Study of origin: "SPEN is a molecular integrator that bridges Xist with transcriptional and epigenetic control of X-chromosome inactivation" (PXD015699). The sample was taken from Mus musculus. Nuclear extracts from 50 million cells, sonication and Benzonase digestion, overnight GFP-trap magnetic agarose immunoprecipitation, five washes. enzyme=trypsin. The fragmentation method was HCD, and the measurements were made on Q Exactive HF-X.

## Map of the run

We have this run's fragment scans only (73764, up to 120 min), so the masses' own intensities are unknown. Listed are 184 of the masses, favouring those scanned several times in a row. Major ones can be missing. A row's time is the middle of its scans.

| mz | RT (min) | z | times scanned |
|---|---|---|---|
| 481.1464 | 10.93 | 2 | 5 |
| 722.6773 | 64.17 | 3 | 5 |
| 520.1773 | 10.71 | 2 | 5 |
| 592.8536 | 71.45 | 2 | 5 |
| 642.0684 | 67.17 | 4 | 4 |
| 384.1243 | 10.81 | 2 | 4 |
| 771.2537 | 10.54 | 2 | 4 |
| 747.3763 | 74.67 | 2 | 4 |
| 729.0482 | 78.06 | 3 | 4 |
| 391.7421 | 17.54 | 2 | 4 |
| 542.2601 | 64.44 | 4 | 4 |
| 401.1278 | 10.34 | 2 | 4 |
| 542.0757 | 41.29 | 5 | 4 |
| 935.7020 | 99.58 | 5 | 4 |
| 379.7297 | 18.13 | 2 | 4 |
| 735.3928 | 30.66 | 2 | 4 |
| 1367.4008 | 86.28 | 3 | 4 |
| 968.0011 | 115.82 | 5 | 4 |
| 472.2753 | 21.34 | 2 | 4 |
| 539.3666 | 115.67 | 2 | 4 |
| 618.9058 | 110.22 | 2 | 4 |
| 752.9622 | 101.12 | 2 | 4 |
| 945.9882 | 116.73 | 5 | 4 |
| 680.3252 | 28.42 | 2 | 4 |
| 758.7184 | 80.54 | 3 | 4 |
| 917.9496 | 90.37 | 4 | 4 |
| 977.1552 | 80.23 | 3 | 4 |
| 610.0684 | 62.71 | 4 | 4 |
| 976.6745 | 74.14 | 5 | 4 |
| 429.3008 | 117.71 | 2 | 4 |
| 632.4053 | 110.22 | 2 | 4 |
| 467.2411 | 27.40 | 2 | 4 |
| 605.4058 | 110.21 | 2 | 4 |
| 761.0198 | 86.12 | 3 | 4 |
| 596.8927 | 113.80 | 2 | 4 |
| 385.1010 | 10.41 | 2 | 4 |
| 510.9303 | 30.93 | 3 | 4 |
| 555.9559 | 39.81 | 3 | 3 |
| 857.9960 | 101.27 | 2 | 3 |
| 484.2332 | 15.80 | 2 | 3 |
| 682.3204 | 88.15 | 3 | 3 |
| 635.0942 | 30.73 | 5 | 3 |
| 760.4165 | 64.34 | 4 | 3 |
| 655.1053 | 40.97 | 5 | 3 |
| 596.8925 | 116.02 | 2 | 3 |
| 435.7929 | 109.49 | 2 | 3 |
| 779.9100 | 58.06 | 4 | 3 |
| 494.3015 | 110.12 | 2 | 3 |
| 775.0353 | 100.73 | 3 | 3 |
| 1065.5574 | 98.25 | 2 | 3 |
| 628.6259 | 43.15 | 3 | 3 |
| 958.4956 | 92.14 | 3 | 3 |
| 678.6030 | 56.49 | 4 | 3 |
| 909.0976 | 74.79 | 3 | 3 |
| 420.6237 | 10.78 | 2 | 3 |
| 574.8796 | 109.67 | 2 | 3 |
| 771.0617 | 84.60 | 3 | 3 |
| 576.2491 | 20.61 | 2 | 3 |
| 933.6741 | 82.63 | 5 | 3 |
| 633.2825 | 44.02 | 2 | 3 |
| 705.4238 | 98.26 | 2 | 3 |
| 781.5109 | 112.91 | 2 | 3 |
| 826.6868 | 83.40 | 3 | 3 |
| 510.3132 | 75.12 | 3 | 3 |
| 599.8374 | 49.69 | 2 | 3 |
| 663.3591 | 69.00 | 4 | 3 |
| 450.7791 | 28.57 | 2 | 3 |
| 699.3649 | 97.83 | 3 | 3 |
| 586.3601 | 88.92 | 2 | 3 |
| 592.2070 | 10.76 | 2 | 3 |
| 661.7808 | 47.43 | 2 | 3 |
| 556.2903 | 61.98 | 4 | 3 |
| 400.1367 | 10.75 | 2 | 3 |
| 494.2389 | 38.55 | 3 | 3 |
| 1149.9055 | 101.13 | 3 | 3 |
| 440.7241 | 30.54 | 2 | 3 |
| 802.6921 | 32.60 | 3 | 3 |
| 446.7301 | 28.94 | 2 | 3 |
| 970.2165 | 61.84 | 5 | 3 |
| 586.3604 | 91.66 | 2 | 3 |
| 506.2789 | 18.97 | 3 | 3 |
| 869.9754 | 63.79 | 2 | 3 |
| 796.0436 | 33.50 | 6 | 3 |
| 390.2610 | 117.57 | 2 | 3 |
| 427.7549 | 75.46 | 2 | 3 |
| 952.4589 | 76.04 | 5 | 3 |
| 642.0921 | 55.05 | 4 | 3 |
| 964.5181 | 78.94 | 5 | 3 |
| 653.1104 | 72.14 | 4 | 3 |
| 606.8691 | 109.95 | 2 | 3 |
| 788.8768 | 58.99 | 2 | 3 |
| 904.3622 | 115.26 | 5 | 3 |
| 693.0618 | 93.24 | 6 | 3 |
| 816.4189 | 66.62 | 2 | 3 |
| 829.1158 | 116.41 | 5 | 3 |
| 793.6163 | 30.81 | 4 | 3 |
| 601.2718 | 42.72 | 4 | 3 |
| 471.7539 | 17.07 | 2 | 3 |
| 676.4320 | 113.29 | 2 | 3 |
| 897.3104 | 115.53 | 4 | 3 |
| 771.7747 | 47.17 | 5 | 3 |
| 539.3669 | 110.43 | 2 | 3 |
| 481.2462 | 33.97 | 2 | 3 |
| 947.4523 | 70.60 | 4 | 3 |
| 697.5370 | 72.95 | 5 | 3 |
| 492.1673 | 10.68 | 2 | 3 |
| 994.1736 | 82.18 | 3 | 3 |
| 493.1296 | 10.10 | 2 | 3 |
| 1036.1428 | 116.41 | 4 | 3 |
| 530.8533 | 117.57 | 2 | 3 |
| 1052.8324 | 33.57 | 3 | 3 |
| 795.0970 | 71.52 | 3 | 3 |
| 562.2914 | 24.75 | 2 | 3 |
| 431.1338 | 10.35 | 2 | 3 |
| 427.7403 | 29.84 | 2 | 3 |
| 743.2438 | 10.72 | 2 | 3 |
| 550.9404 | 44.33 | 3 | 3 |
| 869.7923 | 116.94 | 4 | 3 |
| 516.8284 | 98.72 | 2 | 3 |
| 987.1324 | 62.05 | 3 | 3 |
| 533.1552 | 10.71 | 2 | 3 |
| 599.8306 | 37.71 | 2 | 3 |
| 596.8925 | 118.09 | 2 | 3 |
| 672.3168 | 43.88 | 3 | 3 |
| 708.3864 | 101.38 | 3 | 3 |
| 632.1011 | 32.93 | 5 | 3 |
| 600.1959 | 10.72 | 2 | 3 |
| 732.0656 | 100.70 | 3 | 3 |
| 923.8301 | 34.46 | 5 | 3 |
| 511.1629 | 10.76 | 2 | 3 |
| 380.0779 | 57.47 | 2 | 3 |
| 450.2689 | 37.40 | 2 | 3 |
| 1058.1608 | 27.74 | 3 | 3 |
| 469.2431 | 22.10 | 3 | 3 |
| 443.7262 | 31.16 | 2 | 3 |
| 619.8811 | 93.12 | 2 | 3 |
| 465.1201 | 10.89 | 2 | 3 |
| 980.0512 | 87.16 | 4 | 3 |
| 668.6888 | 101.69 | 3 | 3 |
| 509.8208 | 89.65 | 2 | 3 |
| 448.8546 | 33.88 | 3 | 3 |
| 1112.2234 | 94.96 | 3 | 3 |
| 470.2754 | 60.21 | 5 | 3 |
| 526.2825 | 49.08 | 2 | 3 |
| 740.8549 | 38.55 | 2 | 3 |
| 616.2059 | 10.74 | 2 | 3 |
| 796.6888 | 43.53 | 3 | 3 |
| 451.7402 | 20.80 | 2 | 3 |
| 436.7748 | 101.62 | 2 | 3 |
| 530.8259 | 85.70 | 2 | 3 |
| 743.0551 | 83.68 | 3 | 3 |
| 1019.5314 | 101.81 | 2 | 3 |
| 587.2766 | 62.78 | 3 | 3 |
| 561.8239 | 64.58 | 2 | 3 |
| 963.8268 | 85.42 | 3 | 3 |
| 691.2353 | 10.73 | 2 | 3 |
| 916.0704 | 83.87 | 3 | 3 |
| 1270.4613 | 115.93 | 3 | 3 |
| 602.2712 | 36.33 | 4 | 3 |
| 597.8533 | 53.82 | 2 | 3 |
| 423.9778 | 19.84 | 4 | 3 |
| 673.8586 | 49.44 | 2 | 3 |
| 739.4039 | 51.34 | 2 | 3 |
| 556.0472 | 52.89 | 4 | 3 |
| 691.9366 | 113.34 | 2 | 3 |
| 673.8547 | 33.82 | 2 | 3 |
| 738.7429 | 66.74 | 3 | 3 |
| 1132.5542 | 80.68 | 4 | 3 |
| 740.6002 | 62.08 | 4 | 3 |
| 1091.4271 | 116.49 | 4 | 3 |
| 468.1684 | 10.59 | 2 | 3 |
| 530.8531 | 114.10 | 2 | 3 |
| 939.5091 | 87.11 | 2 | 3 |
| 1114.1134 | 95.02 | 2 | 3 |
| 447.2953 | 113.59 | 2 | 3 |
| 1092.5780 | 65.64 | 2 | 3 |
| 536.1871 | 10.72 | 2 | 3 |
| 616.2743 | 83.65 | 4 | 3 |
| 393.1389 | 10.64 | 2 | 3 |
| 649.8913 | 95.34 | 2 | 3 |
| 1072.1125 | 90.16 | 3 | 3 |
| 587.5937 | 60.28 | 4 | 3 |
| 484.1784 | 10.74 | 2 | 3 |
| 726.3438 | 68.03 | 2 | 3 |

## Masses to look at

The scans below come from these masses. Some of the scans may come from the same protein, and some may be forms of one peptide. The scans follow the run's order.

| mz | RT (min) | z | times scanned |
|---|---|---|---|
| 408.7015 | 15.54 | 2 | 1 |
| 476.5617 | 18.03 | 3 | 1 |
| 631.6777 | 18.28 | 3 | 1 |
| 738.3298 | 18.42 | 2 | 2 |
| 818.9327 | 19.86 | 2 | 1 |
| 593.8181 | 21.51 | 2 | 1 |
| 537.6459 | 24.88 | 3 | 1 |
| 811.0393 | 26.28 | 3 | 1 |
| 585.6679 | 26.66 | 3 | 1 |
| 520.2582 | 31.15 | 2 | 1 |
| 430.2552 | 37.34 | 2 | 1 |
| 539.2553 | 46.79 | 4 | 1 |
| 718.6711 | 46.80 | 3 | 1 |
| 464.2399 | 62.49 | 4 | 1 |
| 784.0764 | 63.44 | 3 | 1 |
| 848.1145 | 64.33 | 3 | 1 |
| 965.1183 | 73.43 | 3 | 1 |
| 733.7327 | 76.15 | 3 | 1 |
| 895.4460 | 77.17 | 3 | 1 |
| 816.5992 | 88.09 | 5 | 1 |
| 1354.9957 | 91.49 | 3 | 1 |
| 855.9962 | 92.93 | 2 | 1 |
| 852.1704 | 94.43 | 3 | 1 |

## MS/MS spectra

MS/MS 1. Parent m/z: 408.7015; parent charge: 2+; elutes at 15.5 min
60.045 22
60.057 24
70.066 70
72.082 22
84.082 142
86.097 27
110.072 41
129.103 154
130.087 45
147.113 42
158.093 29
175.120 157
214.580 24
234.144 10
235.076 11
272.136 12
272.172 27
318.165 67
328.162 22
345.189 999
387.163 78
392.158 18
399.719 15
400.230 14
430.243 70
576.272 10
Assignment: RDDPASR
P(correct): 95%
Ion assignments:
m/z 175.120: y1
m/z 430.243: y4
m/z 272.136: b2
m/z 387.163: b3
m/z 158.093: y1-NH3
m/z 60.045: Imm-S
m/z 70.066: Imm-P

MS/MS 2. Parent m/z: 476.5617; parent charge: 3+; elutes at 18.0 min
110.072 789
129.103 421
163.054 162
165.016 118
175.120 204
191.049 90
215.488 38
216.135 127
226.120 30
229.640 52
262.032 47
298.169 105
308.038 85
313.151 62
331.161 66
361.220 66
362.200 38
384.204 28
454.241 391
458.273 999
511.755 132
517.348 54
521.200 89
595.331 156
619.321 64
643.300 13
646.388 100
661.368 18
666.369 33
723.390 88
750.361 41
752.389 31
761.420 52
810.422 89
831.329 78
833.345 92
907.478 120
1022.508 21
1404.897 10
Assignment: SCSKDPSGAHPSVR
P(correct): 99%
Ion assignments:
m/z 175.120: y1
m/z 361.220: y3
m/z 458.273: y4
m/z 229.640: y4++
m/z 595.331: y5
m/z 298.169: y5++
m/z 666.369: y6
m/z 723.390: y7
m/z 362.200: y7++
m/z 810.422: y8
m/z 907.478: y9
m/z 454.241: y9++
m/z 1022.508: y10
m/z 511.755: y10++
m/z 384.204: y11+++
m/z 619.321: y12++
m/z 191.049: b2
m/z 521.200: b5
m/z 833.345: b9
m/z 163.054: a2
m/z 216.135: int SK
m/z 313.151: int PSGA
m/z 331.161: int SKD
m/z 110.072: Imm-H

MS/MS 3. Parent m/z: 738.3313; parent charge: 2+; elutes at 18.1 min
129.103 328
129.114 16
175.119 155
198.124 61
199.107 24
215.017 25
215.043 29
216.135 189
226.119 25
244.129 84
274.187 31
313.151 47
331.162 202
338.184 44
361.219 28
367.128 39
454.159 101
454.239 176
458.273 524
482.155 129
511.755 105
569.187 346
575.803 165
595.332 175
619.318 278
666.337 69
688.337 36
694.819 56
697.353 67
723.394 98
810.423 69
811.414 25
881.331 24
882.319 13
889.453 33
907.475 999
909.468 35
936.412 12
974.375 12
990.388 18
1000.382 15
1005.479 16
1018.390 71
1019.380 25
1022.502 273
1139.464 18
Against scan 2, this peptide measures about 47.98 Da heavier. Shared peaks include that scan's y5, y7, y8, y9, y9++, y10, y10++ and y12++. Moved by the same mass: scan 2's b5 to 569.187, b9 to 881.331.
Assignment: SC[Trioxidation]SKDPSGAHPSVR
P(correct): 90%
Ion assignments:
m/z 175.119: y1
m/z 274.187: y2
m/z 361.219: y3
m/z 458.273: y4
m/z 595.332: y5
m/z 723.394: y7
m/z 810.423: y8
m/z 907.475: y9
m/z 454.239: y9++
m/z 1022.502: y10
m/z 511.755: y10++
m/z 575.803: y11++
m/z 619.318: y12++
m/z 694.819: y13++
m/z 454.159: b4
m/z 569.187: b5
m/z 881.331: b9
m/z 1018.390: b10
m/z 1005.479: y10-NH3
m/z 1000.382: b10-H2O
m/z 198.124: int SK-H2O
m/z 216.135: int SK
m/z 244.129: int KD
m/z 313.151: int PSGA
m/z 331.162: int SKD
m/z 367.128: int C[Trioxidation]SK
m/z 482.155: int C[Trioxidation]SKD
m/z 129.114: Imm-R

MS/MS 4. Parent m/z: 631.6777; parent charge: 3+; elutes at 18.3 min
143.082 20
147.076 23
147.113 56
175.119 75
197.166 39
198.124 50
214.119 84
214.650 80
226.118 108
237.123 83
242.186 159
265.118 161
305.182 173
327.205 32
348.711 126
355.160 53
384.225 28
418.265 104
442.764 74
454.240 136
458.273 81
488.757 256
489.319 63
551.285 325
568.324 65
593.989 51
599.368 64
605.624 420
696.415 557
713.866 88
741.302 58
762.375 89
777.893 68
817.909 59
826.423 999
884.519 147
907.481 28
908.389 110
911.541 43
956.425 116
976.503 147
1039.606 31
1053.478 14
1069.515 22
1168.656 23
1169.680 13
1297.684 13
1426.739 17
Assignment: LKPQEEEQSKPPARGAK
P(correct): 99%
Ion assignments:
m/z 147.113: y1
m/z 599.368: y6
m/z 696.415: y7
m/z 348.711: y7++
m/z 911.541: y9
m/z 1039.606: y10
m/z 1297.684: y12
m/z 1426.739: y13
m/z 713.866: y13++
m/z 777.893: y14++
m/z 826.423: y15++
m/z 551.285: y15+++
m/z 242.186: b2
m/z 1069.515: b9
m/z 817.909: y15-NH3++
m/z 198.124: int PQ-CO
m/z 226.118: int PQ
m/z 355.160: int PQE
m/z 741.302: int PQEEEQ

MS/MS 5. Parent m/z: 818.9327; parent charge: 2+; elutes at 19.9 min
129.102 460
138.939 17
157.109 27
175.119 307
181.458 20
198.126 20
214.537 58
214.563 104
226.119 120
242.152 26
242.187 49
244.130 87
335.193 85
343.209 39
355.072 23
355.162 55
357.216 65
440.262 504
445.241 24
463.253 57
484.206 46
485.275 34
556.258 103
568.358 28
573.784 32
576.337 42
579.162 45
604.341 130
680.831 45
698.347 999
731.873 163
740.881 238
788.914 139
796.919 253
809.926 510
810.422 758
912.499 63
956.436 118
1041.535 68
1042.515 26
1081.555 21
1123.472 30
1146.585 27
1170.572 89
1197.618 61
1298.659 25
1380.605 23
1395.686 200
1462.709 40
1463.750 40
Against scan 4, the neutral mass is about 256.16 Da lighter. Shared peaks include that scan's b2. Moved by the same mass, divided by the ion's charge: that scan's y6 to 343.209 (y3 here), y7 to 440.262 (y4 here), y12 to 1041.535 (y9 here), y13 to 1170.572 (y10 here), y15++ to 698.347 (y12++ here).
Assignment: LKPQEEEQSKPPAR
P(correct): 99%
Ion assignments:
m/z 175.119: y1
m/z 343.209: y3
m/z 440.262: y4
m/z 568.358: y5
m/z 912.499: y8
m/z 1041.535: y9
m/z 1170.572: y10
m/z 1395.686: y12
m/z 698.347: y12++
m/z 242.187: b2
m/z 1197.618: b10
m/z 731.873: b13++
m/z 157.109: y1-H2O
m/z 809.926: prec-H2O++
m/z 810.422: prec-NH3++
m/z 198.126: int PQ-CO
m/z 226.119: int PQ
m/z 355.162: int PQE
m/z 484.206: int PQEE

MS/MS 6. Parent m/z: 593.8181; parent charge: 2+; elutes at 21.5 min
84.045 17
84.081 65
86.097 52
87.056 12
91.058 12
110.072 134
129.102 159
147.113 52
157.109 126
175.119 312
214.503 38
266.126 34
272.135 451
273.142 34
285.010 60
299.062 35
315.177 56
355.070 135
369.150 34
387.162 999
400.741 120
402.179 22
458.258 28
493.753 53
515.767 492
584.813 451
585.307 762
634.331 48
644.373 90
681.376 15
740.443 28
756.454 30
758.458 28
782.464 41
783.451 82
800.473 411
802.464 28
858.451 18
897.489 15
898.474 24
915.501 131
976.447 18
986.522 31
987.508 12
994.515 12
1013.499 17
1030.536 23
Compared with scan 1, the neutral mass is about 370.23 Da heavier. Recurring here: scan 1's b2, b3 and y1. Shifted by that mass: that scan's y4 to 800.473 (y7 here).
Assignment: RDDPASRLTR
P(correct): 90%
Ion assignments:
m/z 175.119: y1
m/z 800.473: y7
m/z 400.741: y7++
m/z 915.501: y8
m/z 458.258: y8++
m/z 1030.536: y9
m/z 515.767: y9++
m/z 272.135: b2
m/z 387.162: b3
m/z 157.109: y1-H2O
m/z 782.464: y7-H2O
m/z 783.451: y7-NH3
m/z 897.489: y8-H2O
m/z 898.474: y8-NH3
m/z 1013.499: y9-NH3
m/z 369.150: b3-H2O
m/z 994.515: b9-H2O
m/z 584.813: prec-H2O++
m/z 585.307: prec-NH3++
m/z 315.177: int ASR
m/z 86.097: Imm-L/I

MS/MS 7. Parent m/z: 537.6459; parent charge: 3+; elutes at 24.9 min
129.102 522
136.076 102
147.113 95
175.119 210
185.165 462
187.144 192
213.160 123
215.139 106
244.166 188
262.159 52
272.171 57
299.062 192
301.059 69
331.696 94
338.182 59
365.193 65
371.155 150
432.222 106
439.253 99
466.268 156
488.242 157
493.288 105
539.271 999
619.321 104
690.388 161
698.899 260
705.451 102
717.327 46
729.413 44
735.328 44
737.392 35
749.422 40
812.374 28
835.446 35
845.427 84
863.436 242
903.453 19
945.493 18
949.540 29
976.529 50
Assignment: LTPSRPSPLPHRPR
P(correct): 90%
Ion assignments:
m/z 175.119: y1
m/z 272.171: y2
m/z 331.696: y5++
m/z 698.899: y12++
m/z 749.422: y13++
m/z 215.139: b2
m/z 949.540: b9
m/z 690.388: y12-NH3++
m/z 466.268: b9-H2O++
m/z 187.144: a2

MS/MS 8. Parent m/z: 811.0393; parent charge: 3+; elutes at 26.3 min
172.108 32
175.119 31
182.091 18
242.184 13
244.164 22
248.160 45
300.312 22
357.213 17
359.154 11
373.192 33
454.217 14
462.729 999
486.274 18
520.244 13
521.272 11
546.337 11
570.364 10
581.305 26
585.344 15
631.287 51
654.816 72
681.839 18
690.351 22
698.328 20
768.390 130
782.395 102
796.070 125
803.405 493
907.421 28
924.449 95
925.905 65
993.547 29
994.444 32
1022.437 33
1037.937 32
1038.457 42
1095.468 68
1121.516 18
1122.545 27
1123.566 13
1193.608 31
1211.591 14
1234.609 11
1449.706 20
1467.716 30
Assignment: LKDSHWEENRNENSGNSWTK
P(correct): 90%
Ion assignments:
m/z 248.160: y2
m/z 521.272: y4
m/z 1022.437: y9
m/z 925.905: y15++
m/z 994.444: y16++
m/z 1037.937: y17++
m/z 1095.468: y18++
m/z 242.184: b2
m/z 357.213: b3
m/z 581.305: b5
m/z 1121.516: b9-H2O

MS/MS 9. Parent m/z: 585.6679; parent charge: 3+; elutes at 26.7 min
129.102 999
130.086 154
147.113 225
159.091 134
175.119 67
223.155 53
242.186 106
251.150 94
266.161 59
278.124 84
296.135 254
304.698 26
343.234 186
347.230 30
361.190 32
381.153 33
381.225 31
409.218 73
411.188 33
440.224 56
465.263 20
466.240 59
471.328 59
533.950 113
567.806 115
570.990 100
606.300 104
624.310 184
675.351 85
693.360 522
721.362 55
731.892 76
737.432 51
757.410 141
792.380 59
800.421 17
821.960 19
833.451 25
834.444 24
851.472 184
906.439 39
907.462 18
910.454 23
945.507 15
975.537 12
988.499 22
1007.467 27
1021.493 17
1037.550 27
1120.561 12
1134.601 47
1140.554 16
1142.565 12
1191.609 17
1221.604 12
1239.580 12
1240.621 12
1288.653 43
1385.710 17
Assignment: LKKPPTDEELKETVK
P(correct): 99%
Ion assignments:
m/z 147.113: y1
m/z 347.230: y3
m/z 975.537: y8
m/z 1191.609: y10
m/z 1288.653: y11
m/z 1385.710: y12
m/z 693.360: y12++
m/z 757.410: y13++
m/z 242.186: b2
m/z 129.102: y1-H2O
m/z 130.086: y1-NH3
m/z 1134.601: b10-NH3
m/z 567.806: b10-NH3++
m/z 411.188: int PPTD
Probably mixed in: SAHLTNPWNEHKPVK (3+), giving b3 296.135, y3 343.234, b4 409.218, y4 471.328, b6 624.310, b7 721.362, y6 737.432, y7 851.472, y8 1037.550

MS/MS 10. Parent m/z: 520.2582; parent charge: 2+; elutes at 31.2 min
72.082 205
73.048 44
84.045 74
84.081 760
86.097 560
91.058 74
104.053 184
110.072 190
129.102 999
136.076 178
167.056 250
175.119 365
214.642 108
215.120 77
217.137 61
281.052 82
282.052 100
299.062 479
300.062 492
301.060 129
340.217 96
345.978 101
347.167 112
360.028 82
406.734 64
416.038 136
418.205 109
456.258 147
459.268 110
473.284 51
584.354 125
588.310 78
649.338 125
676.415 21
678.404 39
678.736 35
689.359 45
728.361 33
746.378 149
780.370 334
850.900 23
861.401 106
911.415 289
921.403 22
Assignment: KMMEIMTR
P(correct): 85%
Ion assignments:
m/z 175.119: y1
m/z 649.338: y5
m/z 780.370: y6
m/z 911.415: y7
m/z 84.045: Imm-E-H2O
m/z 84.081: Imm-K-NH3
m/z 86.097: Imm-L/I
m/z 104.053: Imm-M

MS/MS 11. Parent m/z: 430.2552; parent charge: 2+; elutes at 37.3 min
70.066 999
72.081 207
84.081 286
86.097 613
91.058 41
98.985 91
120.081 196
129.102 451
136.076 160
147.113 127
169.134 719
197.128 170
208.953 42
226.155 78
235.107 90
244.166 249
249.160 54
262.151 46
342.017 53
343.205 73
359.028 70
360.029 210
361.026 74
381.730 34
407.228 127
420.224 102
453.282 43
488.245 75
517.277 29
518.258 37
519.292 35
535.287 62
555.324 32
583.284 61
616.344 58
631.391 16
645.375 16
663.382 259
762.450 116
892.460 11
Assignment: PVKQYPK
P(correct): 99%
Ion assignments:
m/z 147.113: y1
m/z 244.166: y2
m/z 407.228: y3
m/z 535.287: y4
m/z 663.382: y5
m/z 762.450: y6
m/z 381.730: y6++
m/z 197.128: b2
m/z 453.282: b4
m/z 616.344: b5
m/z 129.102: y1-H2O
m/z 226.155: y2-H2O
m/z 517.277: y4-H2O
m/z 518.258: y4-NH3
m/z 169.134: a2
m/z 420.224: int KQY
m/z 519.292: int VKQY
m/z 70.066: Imm-P
m/z 72.081: Imm-V
m/z 84.081: Imm-K-NH3
m/z 136.076: Imm-Y

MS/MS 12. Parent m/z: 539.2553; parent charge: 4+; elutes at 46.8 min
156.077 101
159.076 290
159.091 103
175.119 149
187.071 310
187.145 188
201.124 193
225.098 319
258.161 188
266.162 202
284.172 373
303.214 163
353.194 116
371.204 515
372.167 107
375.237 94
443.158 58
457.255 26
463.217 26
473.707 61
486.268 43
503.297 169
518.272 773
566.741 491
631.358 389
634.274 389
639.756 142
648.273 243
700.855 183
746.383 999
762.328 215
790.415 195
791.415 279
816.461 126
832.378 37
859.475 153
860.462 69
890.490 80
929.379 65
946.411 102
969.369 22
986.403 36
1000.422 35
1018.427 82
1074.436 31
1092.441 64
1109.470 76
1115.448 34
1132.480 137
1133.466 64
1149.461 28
Assignment: GESKKDDEENYLDLFSHK
P(correct): 99%
Ion assignments:
m/z 284.172: y2
m/z 371.204: y3
m/z 518.272: y4
m/z 631.358: y5
m/z 746.383: y6
m/z 859.475: y7
m/z 187.071: b2
m/z 1018.427: b9
m/z 1132.480: b10
m/z 566.741: b10++
m/z 648.273: b11++
m/z 762.328: b13++
m/z 266.162: y2-H2O
m/z 353.194: y3-H2O
m/z 372.167: b7-NH3++
m/z 1000.422: b9-H2O
m/z 1115.448: b10-NH3
m/z 639.756: b11-NH3++
m/z 159.076: a2
m/z 225.098: int SH
m/z 463.217: int DLFS

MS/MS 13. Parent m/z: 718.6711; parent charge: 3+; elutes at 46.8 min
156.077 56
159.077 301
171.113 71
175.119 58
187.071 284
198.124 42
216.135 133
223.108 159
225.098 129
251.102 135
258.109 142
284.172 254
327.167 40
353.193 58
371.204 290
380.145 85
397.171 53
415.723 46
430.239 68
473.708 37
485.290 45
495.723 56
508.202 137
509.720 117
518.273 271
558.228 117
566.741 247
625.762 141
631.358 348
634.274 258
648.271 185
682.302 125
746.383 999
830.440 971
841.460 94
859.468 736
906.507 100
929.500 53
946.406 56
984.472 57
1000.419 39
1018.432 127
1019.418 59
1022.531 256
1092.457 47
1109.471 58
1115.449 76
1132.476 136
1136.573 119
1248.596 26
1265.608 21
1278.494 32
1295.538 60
Same neutral mass as scan 12, in a different charge state and at about the same time. Recurring here: that scan's b10++, b11++, y2, y3, y4, y5, y6 and y7.
Assignment: GESKKDDEENYLDLFSHK
P(correct): 99%
Ion assignments:
m/z 284.172: y2
m/z 371.204: y3
m/z 518.273: y4
m/z 631.358: y5
m/z 746.383: y6
m/z 859.468: y7
m/z 430.239: y7++
m/z 1022.531: y8
m/z 1136.573: y9
m/z 1265.608: y10
m/z 984.472: y16++
m/z 187.071: b2
m/z 1018.432: b9
m/z 509.720: b9++
m/z 1132.476: b10
m/z 566.741: b10++
m/z 1295.538: b11
m/z 648.271: b11++
m/z 353.193: y3-H2O
m/z 841.460: y7-H2O
m/z 1248.596: y10-NH3
m/z 1000.419: b9-H2O
m/z 1115.449: b10-NH3
m/z 558.228: b10-NH3++
m/z 159.077: a2
m/z 198.124: int SK-H2O
m/z 216.135: int SK
m/z 225.098: int SH

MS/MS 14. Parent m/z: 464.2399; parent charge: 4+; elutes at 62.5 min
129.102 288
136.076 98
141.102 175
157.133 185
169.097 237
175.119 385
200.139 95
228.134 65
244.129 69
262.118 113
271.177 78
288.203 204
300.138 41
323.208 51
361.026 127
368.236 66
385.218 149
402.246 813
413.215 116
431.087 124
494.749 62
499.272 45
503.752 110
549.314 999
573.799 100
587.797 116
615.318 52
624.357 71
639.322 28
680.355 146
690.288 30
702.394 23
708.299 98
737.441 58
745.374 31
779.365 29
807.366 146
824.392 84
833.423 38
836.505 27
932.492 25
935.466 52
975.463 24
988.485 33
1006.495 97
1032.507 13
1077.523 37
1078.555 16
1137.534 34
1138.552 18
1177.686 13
Assignment: KDWYDVKAPAMFNIR
P(correct): 99%
Ion assignments:
m/z 175.119: y1
m/z 288.203: y2
m/z 402.246: y3
m/z 549.314: y4
m/z 680.355: y5
m/z 244.129: b2
m/z 708.299: b5
m/z 807.366: b6
m/z 935.466: b7
m/z 1006.495: b8
m/z 503.752: b8++
m/z 587.797: b10++
m/z 271.177: y2-NH3
m/z 385.218: y3-NH3
m/z 690.288: b5-H2O
m/z 988.485: b8-H2O
m/z 494.749: b8-H2O++
m/z 141.102: int AP-CO
m/z 169.097: int AP
m/z 200.139: int KA
m/z 228.134: int NI
m/z 262.118: int FN
m/z 300.138: int PAM
m/z 136.076: Imm-Y
Probably mixed in: AIPSLHGPLMVLNHVVR (4+), giving y5 624.357, y6 737.441, y7 836.505, y10 1177.686

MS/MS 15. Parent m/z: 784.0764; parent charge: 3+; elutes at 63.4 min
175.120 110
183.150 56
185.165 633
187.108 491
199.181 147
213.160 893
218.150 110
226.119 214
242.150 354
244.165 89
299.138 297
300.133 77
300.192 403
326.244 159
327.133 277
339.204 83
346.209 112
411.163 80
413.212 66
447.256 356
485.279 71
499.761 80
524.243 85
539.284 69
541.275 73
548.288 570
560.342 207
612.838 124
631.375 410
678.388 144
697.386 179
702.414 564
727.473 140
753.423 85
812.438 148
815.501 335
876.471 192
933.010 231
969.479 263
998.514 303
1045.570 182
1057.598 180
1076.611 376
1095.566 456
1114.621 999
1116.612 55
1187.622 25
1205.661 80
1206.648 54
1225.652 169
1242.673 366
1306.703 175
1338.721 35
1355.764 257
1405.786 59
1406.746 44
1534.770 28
Assignment: SVLLGSGDSEVTEPDHPVLASIK
P(correct): 90%
Ion assignments:
m/z 727.473: y7
m/z 1076.611: y10
m/z 1205.661: y11
m/z 1306.703: y12
m/z 969.479: y19++
m/z 187.108: b2
m/z 300.192: b3

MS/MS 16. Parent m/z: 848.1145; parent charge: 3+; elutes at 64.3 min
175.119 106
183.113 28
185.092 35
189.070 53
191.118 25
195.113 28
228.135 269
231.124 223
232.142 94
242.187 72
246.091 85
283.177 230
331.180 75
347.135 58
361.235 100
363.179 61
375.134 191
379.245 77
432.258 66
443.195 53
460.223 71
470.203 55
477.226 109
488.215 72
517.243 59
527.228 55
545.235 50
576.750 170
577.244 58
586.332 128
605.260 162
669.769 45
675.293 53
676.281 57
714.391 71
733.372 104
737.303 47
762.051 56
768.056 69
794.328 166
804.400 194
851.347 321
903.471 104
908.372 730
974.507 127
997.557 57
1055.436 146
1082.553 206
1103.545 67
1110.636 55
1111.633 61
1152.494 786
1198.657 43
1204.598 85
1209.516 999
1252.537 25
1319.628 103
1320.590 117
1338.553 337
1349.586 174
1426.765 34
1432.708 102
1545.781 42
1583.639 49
Assignment: IKHPSVTSFILDTEAVAWDREK
P(correct): 99%
Ion assignments:
m/z 432.258: y3
m/z 733.372: y5
m/z 804.400: y6
m/z 903.471: y7
m/z 974.507: y8
m/z 1103.545: y9
m/z 1204.598: y10
m/z 1319.628: y11
m/z 1432.708: y12
m/z 1545.781: y13
m/z 1082.553: y19++
m/z 242.187: b2
m/z 379.245: b3
m/z 997.557: b9
m/z 1110.636: b10
m/z 361.235: b3-H2O
m/z 1111.633: b10 M+1

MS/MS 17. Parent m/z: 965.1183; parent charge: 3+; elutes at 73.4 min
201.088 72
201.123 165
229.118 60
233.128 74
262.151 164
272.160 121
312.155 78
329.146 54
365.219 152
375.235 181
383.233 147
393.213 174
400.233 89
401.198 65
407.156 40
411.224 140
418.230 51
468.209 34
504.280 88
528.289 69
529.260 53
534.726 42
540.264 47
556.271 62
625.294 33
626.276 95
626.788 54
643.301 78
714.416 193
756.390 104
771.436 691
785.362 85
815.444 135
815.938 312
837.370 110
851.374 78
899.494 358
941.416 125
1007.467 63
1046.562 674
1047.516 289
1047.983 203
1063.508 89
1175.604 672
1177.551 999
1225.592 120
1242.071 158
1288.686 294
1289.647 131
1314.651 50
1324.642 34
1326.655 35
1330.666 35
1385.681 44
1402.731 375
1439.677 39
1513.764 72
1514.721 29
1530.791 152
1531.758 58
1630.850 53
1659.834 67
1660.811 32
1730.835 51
Assignment: [Gln->pyro-Glu]-QLSVEPYSQEEAERAAGMGSYVQPQR
P(correct): 60%
Ion assignments:
m/z 400.233: y3
m/z 528.289: y4
m/z 1177.551: y21++
m/z 1242.071: y22++
m/z 312.155: b3
m/z 411.224: b4
m/z 540.264: b5
m/z 1047.516: y9-H2O
m/z 1531.758: y14-H2O
m/z 393.213: b4-H2O
m/z 383.233: a4

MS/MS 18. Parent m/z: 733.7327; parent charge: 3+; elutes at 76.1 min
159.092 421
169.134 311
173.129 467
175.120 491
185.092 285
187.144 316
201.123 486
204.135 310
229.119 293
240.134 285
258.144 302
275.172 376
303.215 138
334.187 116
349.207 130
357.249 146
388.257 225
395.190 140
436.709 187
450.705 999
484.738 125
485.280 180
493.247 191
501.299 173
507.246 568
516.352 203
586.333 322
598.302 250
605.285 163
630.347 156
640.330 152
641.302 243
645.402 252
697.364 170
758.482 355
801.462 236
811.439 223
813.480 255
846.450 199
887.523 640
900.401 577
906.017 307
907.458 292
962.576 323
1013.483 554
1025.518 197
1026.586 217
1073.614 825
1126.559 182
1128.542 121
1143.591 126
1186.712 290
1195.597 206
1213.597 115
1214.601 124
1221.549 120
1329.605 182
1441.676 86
Assignment: PSFTHAMQLLSVEIEKIQK
P(correct): 99%
Ion assignments:
m/z 275.172: y2
m/z 388.257: y3
m/z 516.352: y4
m/z 645.402: y5
m/z 758.482: y6
m/z 887.523: y7
m/z 1073.614: y9
m/z 1186.712: y10
m/z 185.092: b2
m/z 641.302: b6
m/z 900.401: b8
m/z 450.705: b8++
m/z 1013.483: b9
m/z 507.246: b9++
m/z 1126.559: b10
m/z 1213.597: b11
m/z 258.144: y2-NH3
m/z 485.280: y8-NH3++
m/z 1195.597: b11-H2O
m/z 598.302: b11-H2O++
m/z 173.129: int LS-CO
m/z 201.123: int LS
m/z 229.119: int VE
m/z 1214.601: b11 M+1

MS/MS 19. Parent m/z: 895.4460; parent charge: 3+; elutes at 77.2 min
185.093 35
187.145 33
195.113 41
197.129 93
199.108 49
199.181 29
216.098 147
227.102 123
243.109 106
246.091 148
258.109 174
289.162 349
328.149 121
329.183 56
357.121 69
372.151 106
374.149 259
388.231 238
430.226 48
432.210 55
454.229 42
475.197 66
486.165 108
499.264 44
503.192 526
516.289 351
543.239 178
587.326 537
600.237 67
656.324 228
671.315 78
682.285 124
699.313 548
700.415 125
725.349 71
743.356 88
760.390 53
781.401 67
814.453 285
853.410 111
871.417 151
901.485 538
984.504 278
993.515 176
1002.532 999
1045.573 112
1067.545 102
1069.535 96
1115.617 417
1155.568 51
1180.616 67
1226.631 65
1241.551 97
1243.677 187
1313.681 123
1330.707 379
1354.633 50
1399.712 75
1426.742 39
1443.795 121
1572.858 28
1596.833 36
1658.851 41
Assignment: MNQEPVPETSQLSQLTSNLAQVNR
P(correct): 99%
Ion assignments:
m/z 289.162: y2
m/z 388.231: y3
m/z 516.289: y4
m/z 587.326: y5
m/z 700.415: y6
m/z 814.453: y7
m/z 901.485: y8
m/z 1002.532: y9
m/z 1115.617: y10
m/z 1243.677: y11
m/z 1330.707: y12
m/z 1443.795: y13
m/z 993.515: y18++
m/z 246.091: b2
m/z 374.149: b3
m/z 503.192: b4
m/z 699.313: b6
m/z 1241.551: b11
m/z 1354.633: b12
m/z 499.264: y4-NH3
m/z 1313.681: y12-NH3
m/z 357.121: b3-NH3
m/z 486.165: b4-NH3
m/z 682.285: b6-NH3
m/z 475.197: a4
m/z 671.315: a6
m/z 197.129: int PV
m/z 199.108: int EP-CO
m/z 216.098: int SQ
m/z 227.102: int EP
m/z 243.109: int NQ
m/z 258.109: int QE
m/z 328.149: int PET
m/z 329.183: int SQL
m/z 372.151: int NQE
m/z 454.229: int QEPV
m/z 543.239: int PETSQ
m/z 656.324: int PETSQL

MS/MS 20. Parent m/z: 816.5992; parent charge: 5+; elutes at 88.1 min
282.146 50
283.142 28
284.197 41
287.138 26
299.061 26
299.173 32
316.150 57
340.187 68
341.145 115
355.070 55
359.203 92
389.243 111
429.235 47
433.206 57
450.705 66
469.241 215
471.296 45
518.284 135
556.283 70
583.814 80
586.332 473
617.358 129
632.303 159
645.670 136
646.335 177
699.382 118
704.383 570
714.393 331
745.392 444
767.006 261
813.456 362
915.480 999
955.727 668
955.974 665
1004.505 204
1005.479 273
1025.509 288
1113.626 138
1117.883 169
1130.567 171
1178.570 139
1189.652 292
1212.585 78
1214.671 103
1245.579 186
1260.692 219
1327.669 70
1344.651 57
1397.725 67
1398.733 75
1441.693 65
Assignment: MEPENKYLPELM[Oxidation]AEKDSLDPSFTHAMQLLSVEIEK
P(correct): 90%
Ion assignments:
m/z 389.243: y3
m/z 518.284: y4
m/z 617.358: y5
m/z 704.383: y6
m/z 1189.652: y10
m/z 1260.692: y11
m/z 699.382: y12++
m/z 915.480: y16++
m/z 1130.567: y20++
m/z 1025.509: y27+++
m/z 1005.479: b8
m/z 1344.651: b11
m/z 586.332: y10-H2O++
m/z 316.150: int DSL
m/z 340.187: int LPE
m/z 341.145: int PEN
m/z 429.235: int LSVE
m/z 433.206: int PSFT
m/z 469.241: int PENK
m/z 632.303: int PENKY
m/z 745.392: int PENKYL

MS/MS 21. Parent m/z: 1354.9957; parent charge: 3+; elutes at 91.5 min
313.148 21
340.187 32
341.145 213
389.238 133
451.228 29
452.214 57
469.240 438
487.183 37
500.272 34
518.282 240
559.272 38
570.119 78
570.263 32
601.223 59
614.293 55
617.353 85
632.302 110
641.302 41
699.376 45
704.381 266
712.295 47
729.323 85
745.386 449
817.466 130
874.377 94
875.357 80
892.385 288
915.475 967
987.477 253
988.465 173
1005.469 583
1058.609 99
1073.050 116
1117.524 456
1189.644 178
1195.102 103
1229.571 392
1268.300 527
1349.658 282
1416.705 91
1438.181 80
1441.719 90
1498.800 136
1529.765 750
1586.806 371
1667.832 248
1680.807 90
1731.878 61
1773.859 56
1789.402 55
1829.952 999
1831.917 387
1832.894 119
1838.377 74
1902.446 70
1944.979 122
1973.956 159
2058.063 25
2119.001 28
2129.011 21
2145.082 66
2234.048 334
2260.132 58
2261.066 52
Compared with scan 20, this peptide measures about 15.99 Da lighter. Shared peaks include that scan's b8, y3, y4, y5, y6, y10, y12++ and y16++.
Assignment: MEPENKYLPELMAEKDSLDPSFTHAMQLLSVEIEK
P(correct): 99%
Ion assignments:
m/z 389.238: y3
m/z 518.282: y4
m/z 617.353: y5
m/z 704.381: y6
m/z 817.466: y7
m/z 1058.609: y9
m/z 1189.644: y10
m/z 699.376: y12++
m/z 1498.800: y13
m/z 1829.952: y16
m/z 915.475: y16++
m/z 1944.979: y17
m/z 2058.063: y18
m/z 2145.082: y19
m/z 1073.050: y19++
m/z 2260.132: y20
m/z 1416.705: y25++
m/z 1529.765: y27++
m/z 1667.832: y29++
m/z 1731.878: y30++
m/z 1268.300: y33+++
m/z 487.183: b4
m/z 601.223: b5
m/z 729.323: b6
m/z 892.385: b7
m/z 1005.469: b8
m/z 2119.001: b18
m/z 2234.048: b19
m/z 1117.524: b19++
m/z 500.272: y4-H2O
m/z 712.295: b6-NH3
m/z 874.377: b7-H2O
m/z 875.357: b7-NH3
m/z 987.477: b8-H2O
m/z 340.187: int LPE
m/z 341.145: int PEN
m/z 469.240: int PENK
m/z 570.263: int PSFTH
m/z 632.302: int PENKY
m/z 641.302: int PSFTHA
m/z 745.386: int PENKYL

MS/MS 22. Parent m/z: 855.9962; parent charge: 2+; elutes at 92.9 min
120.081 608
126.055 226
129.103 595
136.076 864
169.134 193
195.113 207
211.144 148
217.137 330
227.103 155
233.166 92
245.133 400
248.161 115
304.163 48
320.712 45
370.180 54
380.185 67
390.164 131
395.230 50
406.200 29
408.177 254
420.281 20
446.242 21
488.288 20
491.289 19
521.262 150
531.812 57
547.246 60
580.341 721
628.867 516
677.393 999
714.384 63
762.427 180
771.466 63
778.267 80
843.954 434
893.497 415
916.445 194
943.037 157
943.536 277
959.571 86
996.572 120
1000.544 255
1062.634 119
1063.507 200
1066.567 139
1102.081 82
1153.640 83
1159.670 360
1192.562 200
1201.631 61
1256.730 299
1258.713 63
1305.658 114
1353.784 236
Assignment: LMLPPPPLTISGVFTK
P(correct): 90%
Ion assignments:
m/z 248.161: y2
m/z 395.230: y3
m/z 1062.634: y10
m/z 531.812: y10++
m/z 1159.670: y11
m/z 580.341: y11++
m/z 1256.730: y12
m/z 628.867: y12++
m/z 1353.784: y13
m/z 677.393: y13++
m/z 245.133: b2
m/z 129.103: y1-H2O
m/z 217.137: a2
m/z 195.113: int PP
m/z 211.144: int LP
m/z 120.081: Imm-F

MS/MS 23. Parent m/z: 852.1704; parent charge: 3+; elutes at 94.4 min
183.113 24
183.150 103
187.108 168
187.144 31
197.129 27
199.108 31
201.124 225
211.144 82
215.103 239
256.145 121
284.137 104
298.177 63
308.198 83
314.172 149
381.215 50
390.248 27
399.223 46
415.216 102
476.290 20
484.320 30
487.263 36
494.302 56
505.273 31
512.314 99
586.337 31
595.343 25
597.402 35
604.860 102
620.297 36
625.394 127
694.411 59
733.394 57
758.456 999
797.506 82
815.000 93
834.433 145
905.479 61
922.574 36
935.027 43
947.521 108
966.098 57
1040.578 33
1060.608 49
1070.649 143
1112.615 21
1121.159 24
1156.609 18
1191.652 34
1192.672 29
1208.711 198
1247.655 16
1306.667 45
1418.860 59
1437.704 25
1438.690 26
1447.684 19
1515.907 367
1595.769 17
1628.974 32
Assignment: DVVTPLSTLLPPIPNSIPLRGQVK
P(correct): 90%
Ion assignments:
m/z 797.506: y7
m/z 1208.711: y11
m/z 604.860: y11++
m/z 1418.860: y13
m/z 1515.907: y14
m/z 758.456: y14++
m/z 1628.974: y15
m/z 815.000: y15++
m/z 1070.649: y20++
m/z 1121.159: y21++
m/z 215.103: b2
m/z 314.172: b3
m/z 415.216: b4
m/z 187.108: a2
m/z 183.113: int VT-H2O
m/z 183.150: int PL-CO
m/z 199.108: int TP
m/z 201.124: int VT
m/z 211.144: int PL
m/z 298.177: int VTP
m/z 308.198: int LPP
m/z 399.223: int TPLS
m/z 625.394: int PLSTLL

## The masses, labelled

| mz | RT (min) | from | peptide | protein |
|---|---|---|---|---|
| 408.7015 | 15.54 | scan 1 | RDDPASR | Khdrbs1 |
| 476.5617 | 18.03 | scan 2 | SCSKDPSGAHPSVR | Khdrbs1 |
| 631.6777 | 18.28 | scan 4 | LKPQEEEQSKPPARGAK | Lig1 |
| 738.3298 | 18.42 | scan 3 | SC[Trioxidation]SKDPSGAHPSVR | Khdrbs1 |
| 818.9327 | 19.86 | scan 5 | LKPQEEEQSKPPAR | Lig1 |
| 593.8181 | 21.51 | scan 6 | RDDPASRLTR | Khdrbs1 |
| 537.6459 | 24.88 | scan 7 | LTPSRPSPLPHRPR | Khdrbs1 |
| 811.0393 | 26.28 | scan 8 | LKDSHWEENRNENSGNSWTK | Scaf11 |
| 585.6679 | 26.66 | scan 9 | LKKPPTDEELKETVK | Dek |
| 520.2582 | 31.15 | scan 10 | KMMEIMTR | Rps3a |
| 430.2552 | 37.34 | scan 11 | PVKQYPK | Khdrbs1 (or a close relative) |
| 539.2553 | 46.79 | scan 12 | GESKKDDEENYLDLFSHK | Khdrbs1 |
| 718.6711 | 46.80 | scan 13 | GESKKDDEENYLDLFSHK | Khdrbs1 |
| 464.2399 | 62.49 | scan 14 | KDWYDVKAPAMFNIR | Rps3a |
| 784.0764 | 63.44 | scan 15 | SVLLGSGDSEVTEPDHPVLASIK | Zbtb2 |
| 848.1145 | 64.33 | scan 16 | IKHPSVTSFILDTEAVAWDREK | Lig1 |
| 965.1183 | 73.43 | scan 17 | [Gln->pyro-Glu]-QLSVEPYSQEEAERAAGMGSYVQPQR (uncertain) | Znf593, if the peptide is right |
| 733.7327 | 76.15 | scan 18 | PSFTHAMQLLSVEIEKIQK | Khdrbs1 |
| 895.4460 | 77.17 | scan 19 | MNQEPVPETSQLSQLTSNLAQVNR | Zbtb2 |
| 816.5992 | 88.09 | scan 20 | MEPENKYLPELM[Oxidation]AEKDSLDPSFTHAMQLLSVEIEK | Khdrbs1 |
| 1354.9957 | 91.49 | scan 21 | MEPENKYLPELMAEKDSLDPSFTHAMQLLSVEIEK | Khdrbs1 |
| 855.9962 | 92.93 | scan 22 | LMLPPPPLTISGVFTK | Lig1 |
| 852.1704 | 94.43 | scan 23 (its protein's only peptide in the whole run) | DVVTPLSTLLPPIPNSIPLRGQVK | Zc3h18 (rests on one peptide) |

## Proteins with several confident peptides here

- Scans 1, 2, 3, 6, 7, 11, 12, 13, 18, 20 and 21: 8 peptides of KH domain-containing, RNA-binding, signal transduction-associated protein 1 (Khdrbs1, Q60749). These scans cover residues 4-13, 18-45, 97-152 and 163-169 of its 443 residues. 1 of the peptides could also come from a close relative.
- Scans 4, 5, 16 and 22: 4 peptides of DNA ligase 1 (Lig1, P37913). These scans cover residues 209-225, 390-405 and 606-627 of its 916 residues.
- Scans 10 and 14: 2 peptides of Small ribosomal subunit protein eS1 (Rps3a, P97351). These scans cover residues 28-42 and 167-174 of its 264 residues.
- Scans 15 and 19: 2 peptides of Zinc finger and BTB domain containing 2 (Zbtb2, Q3V3W4). These scans cover residues 166-189 and 483-505 of its 514 residues.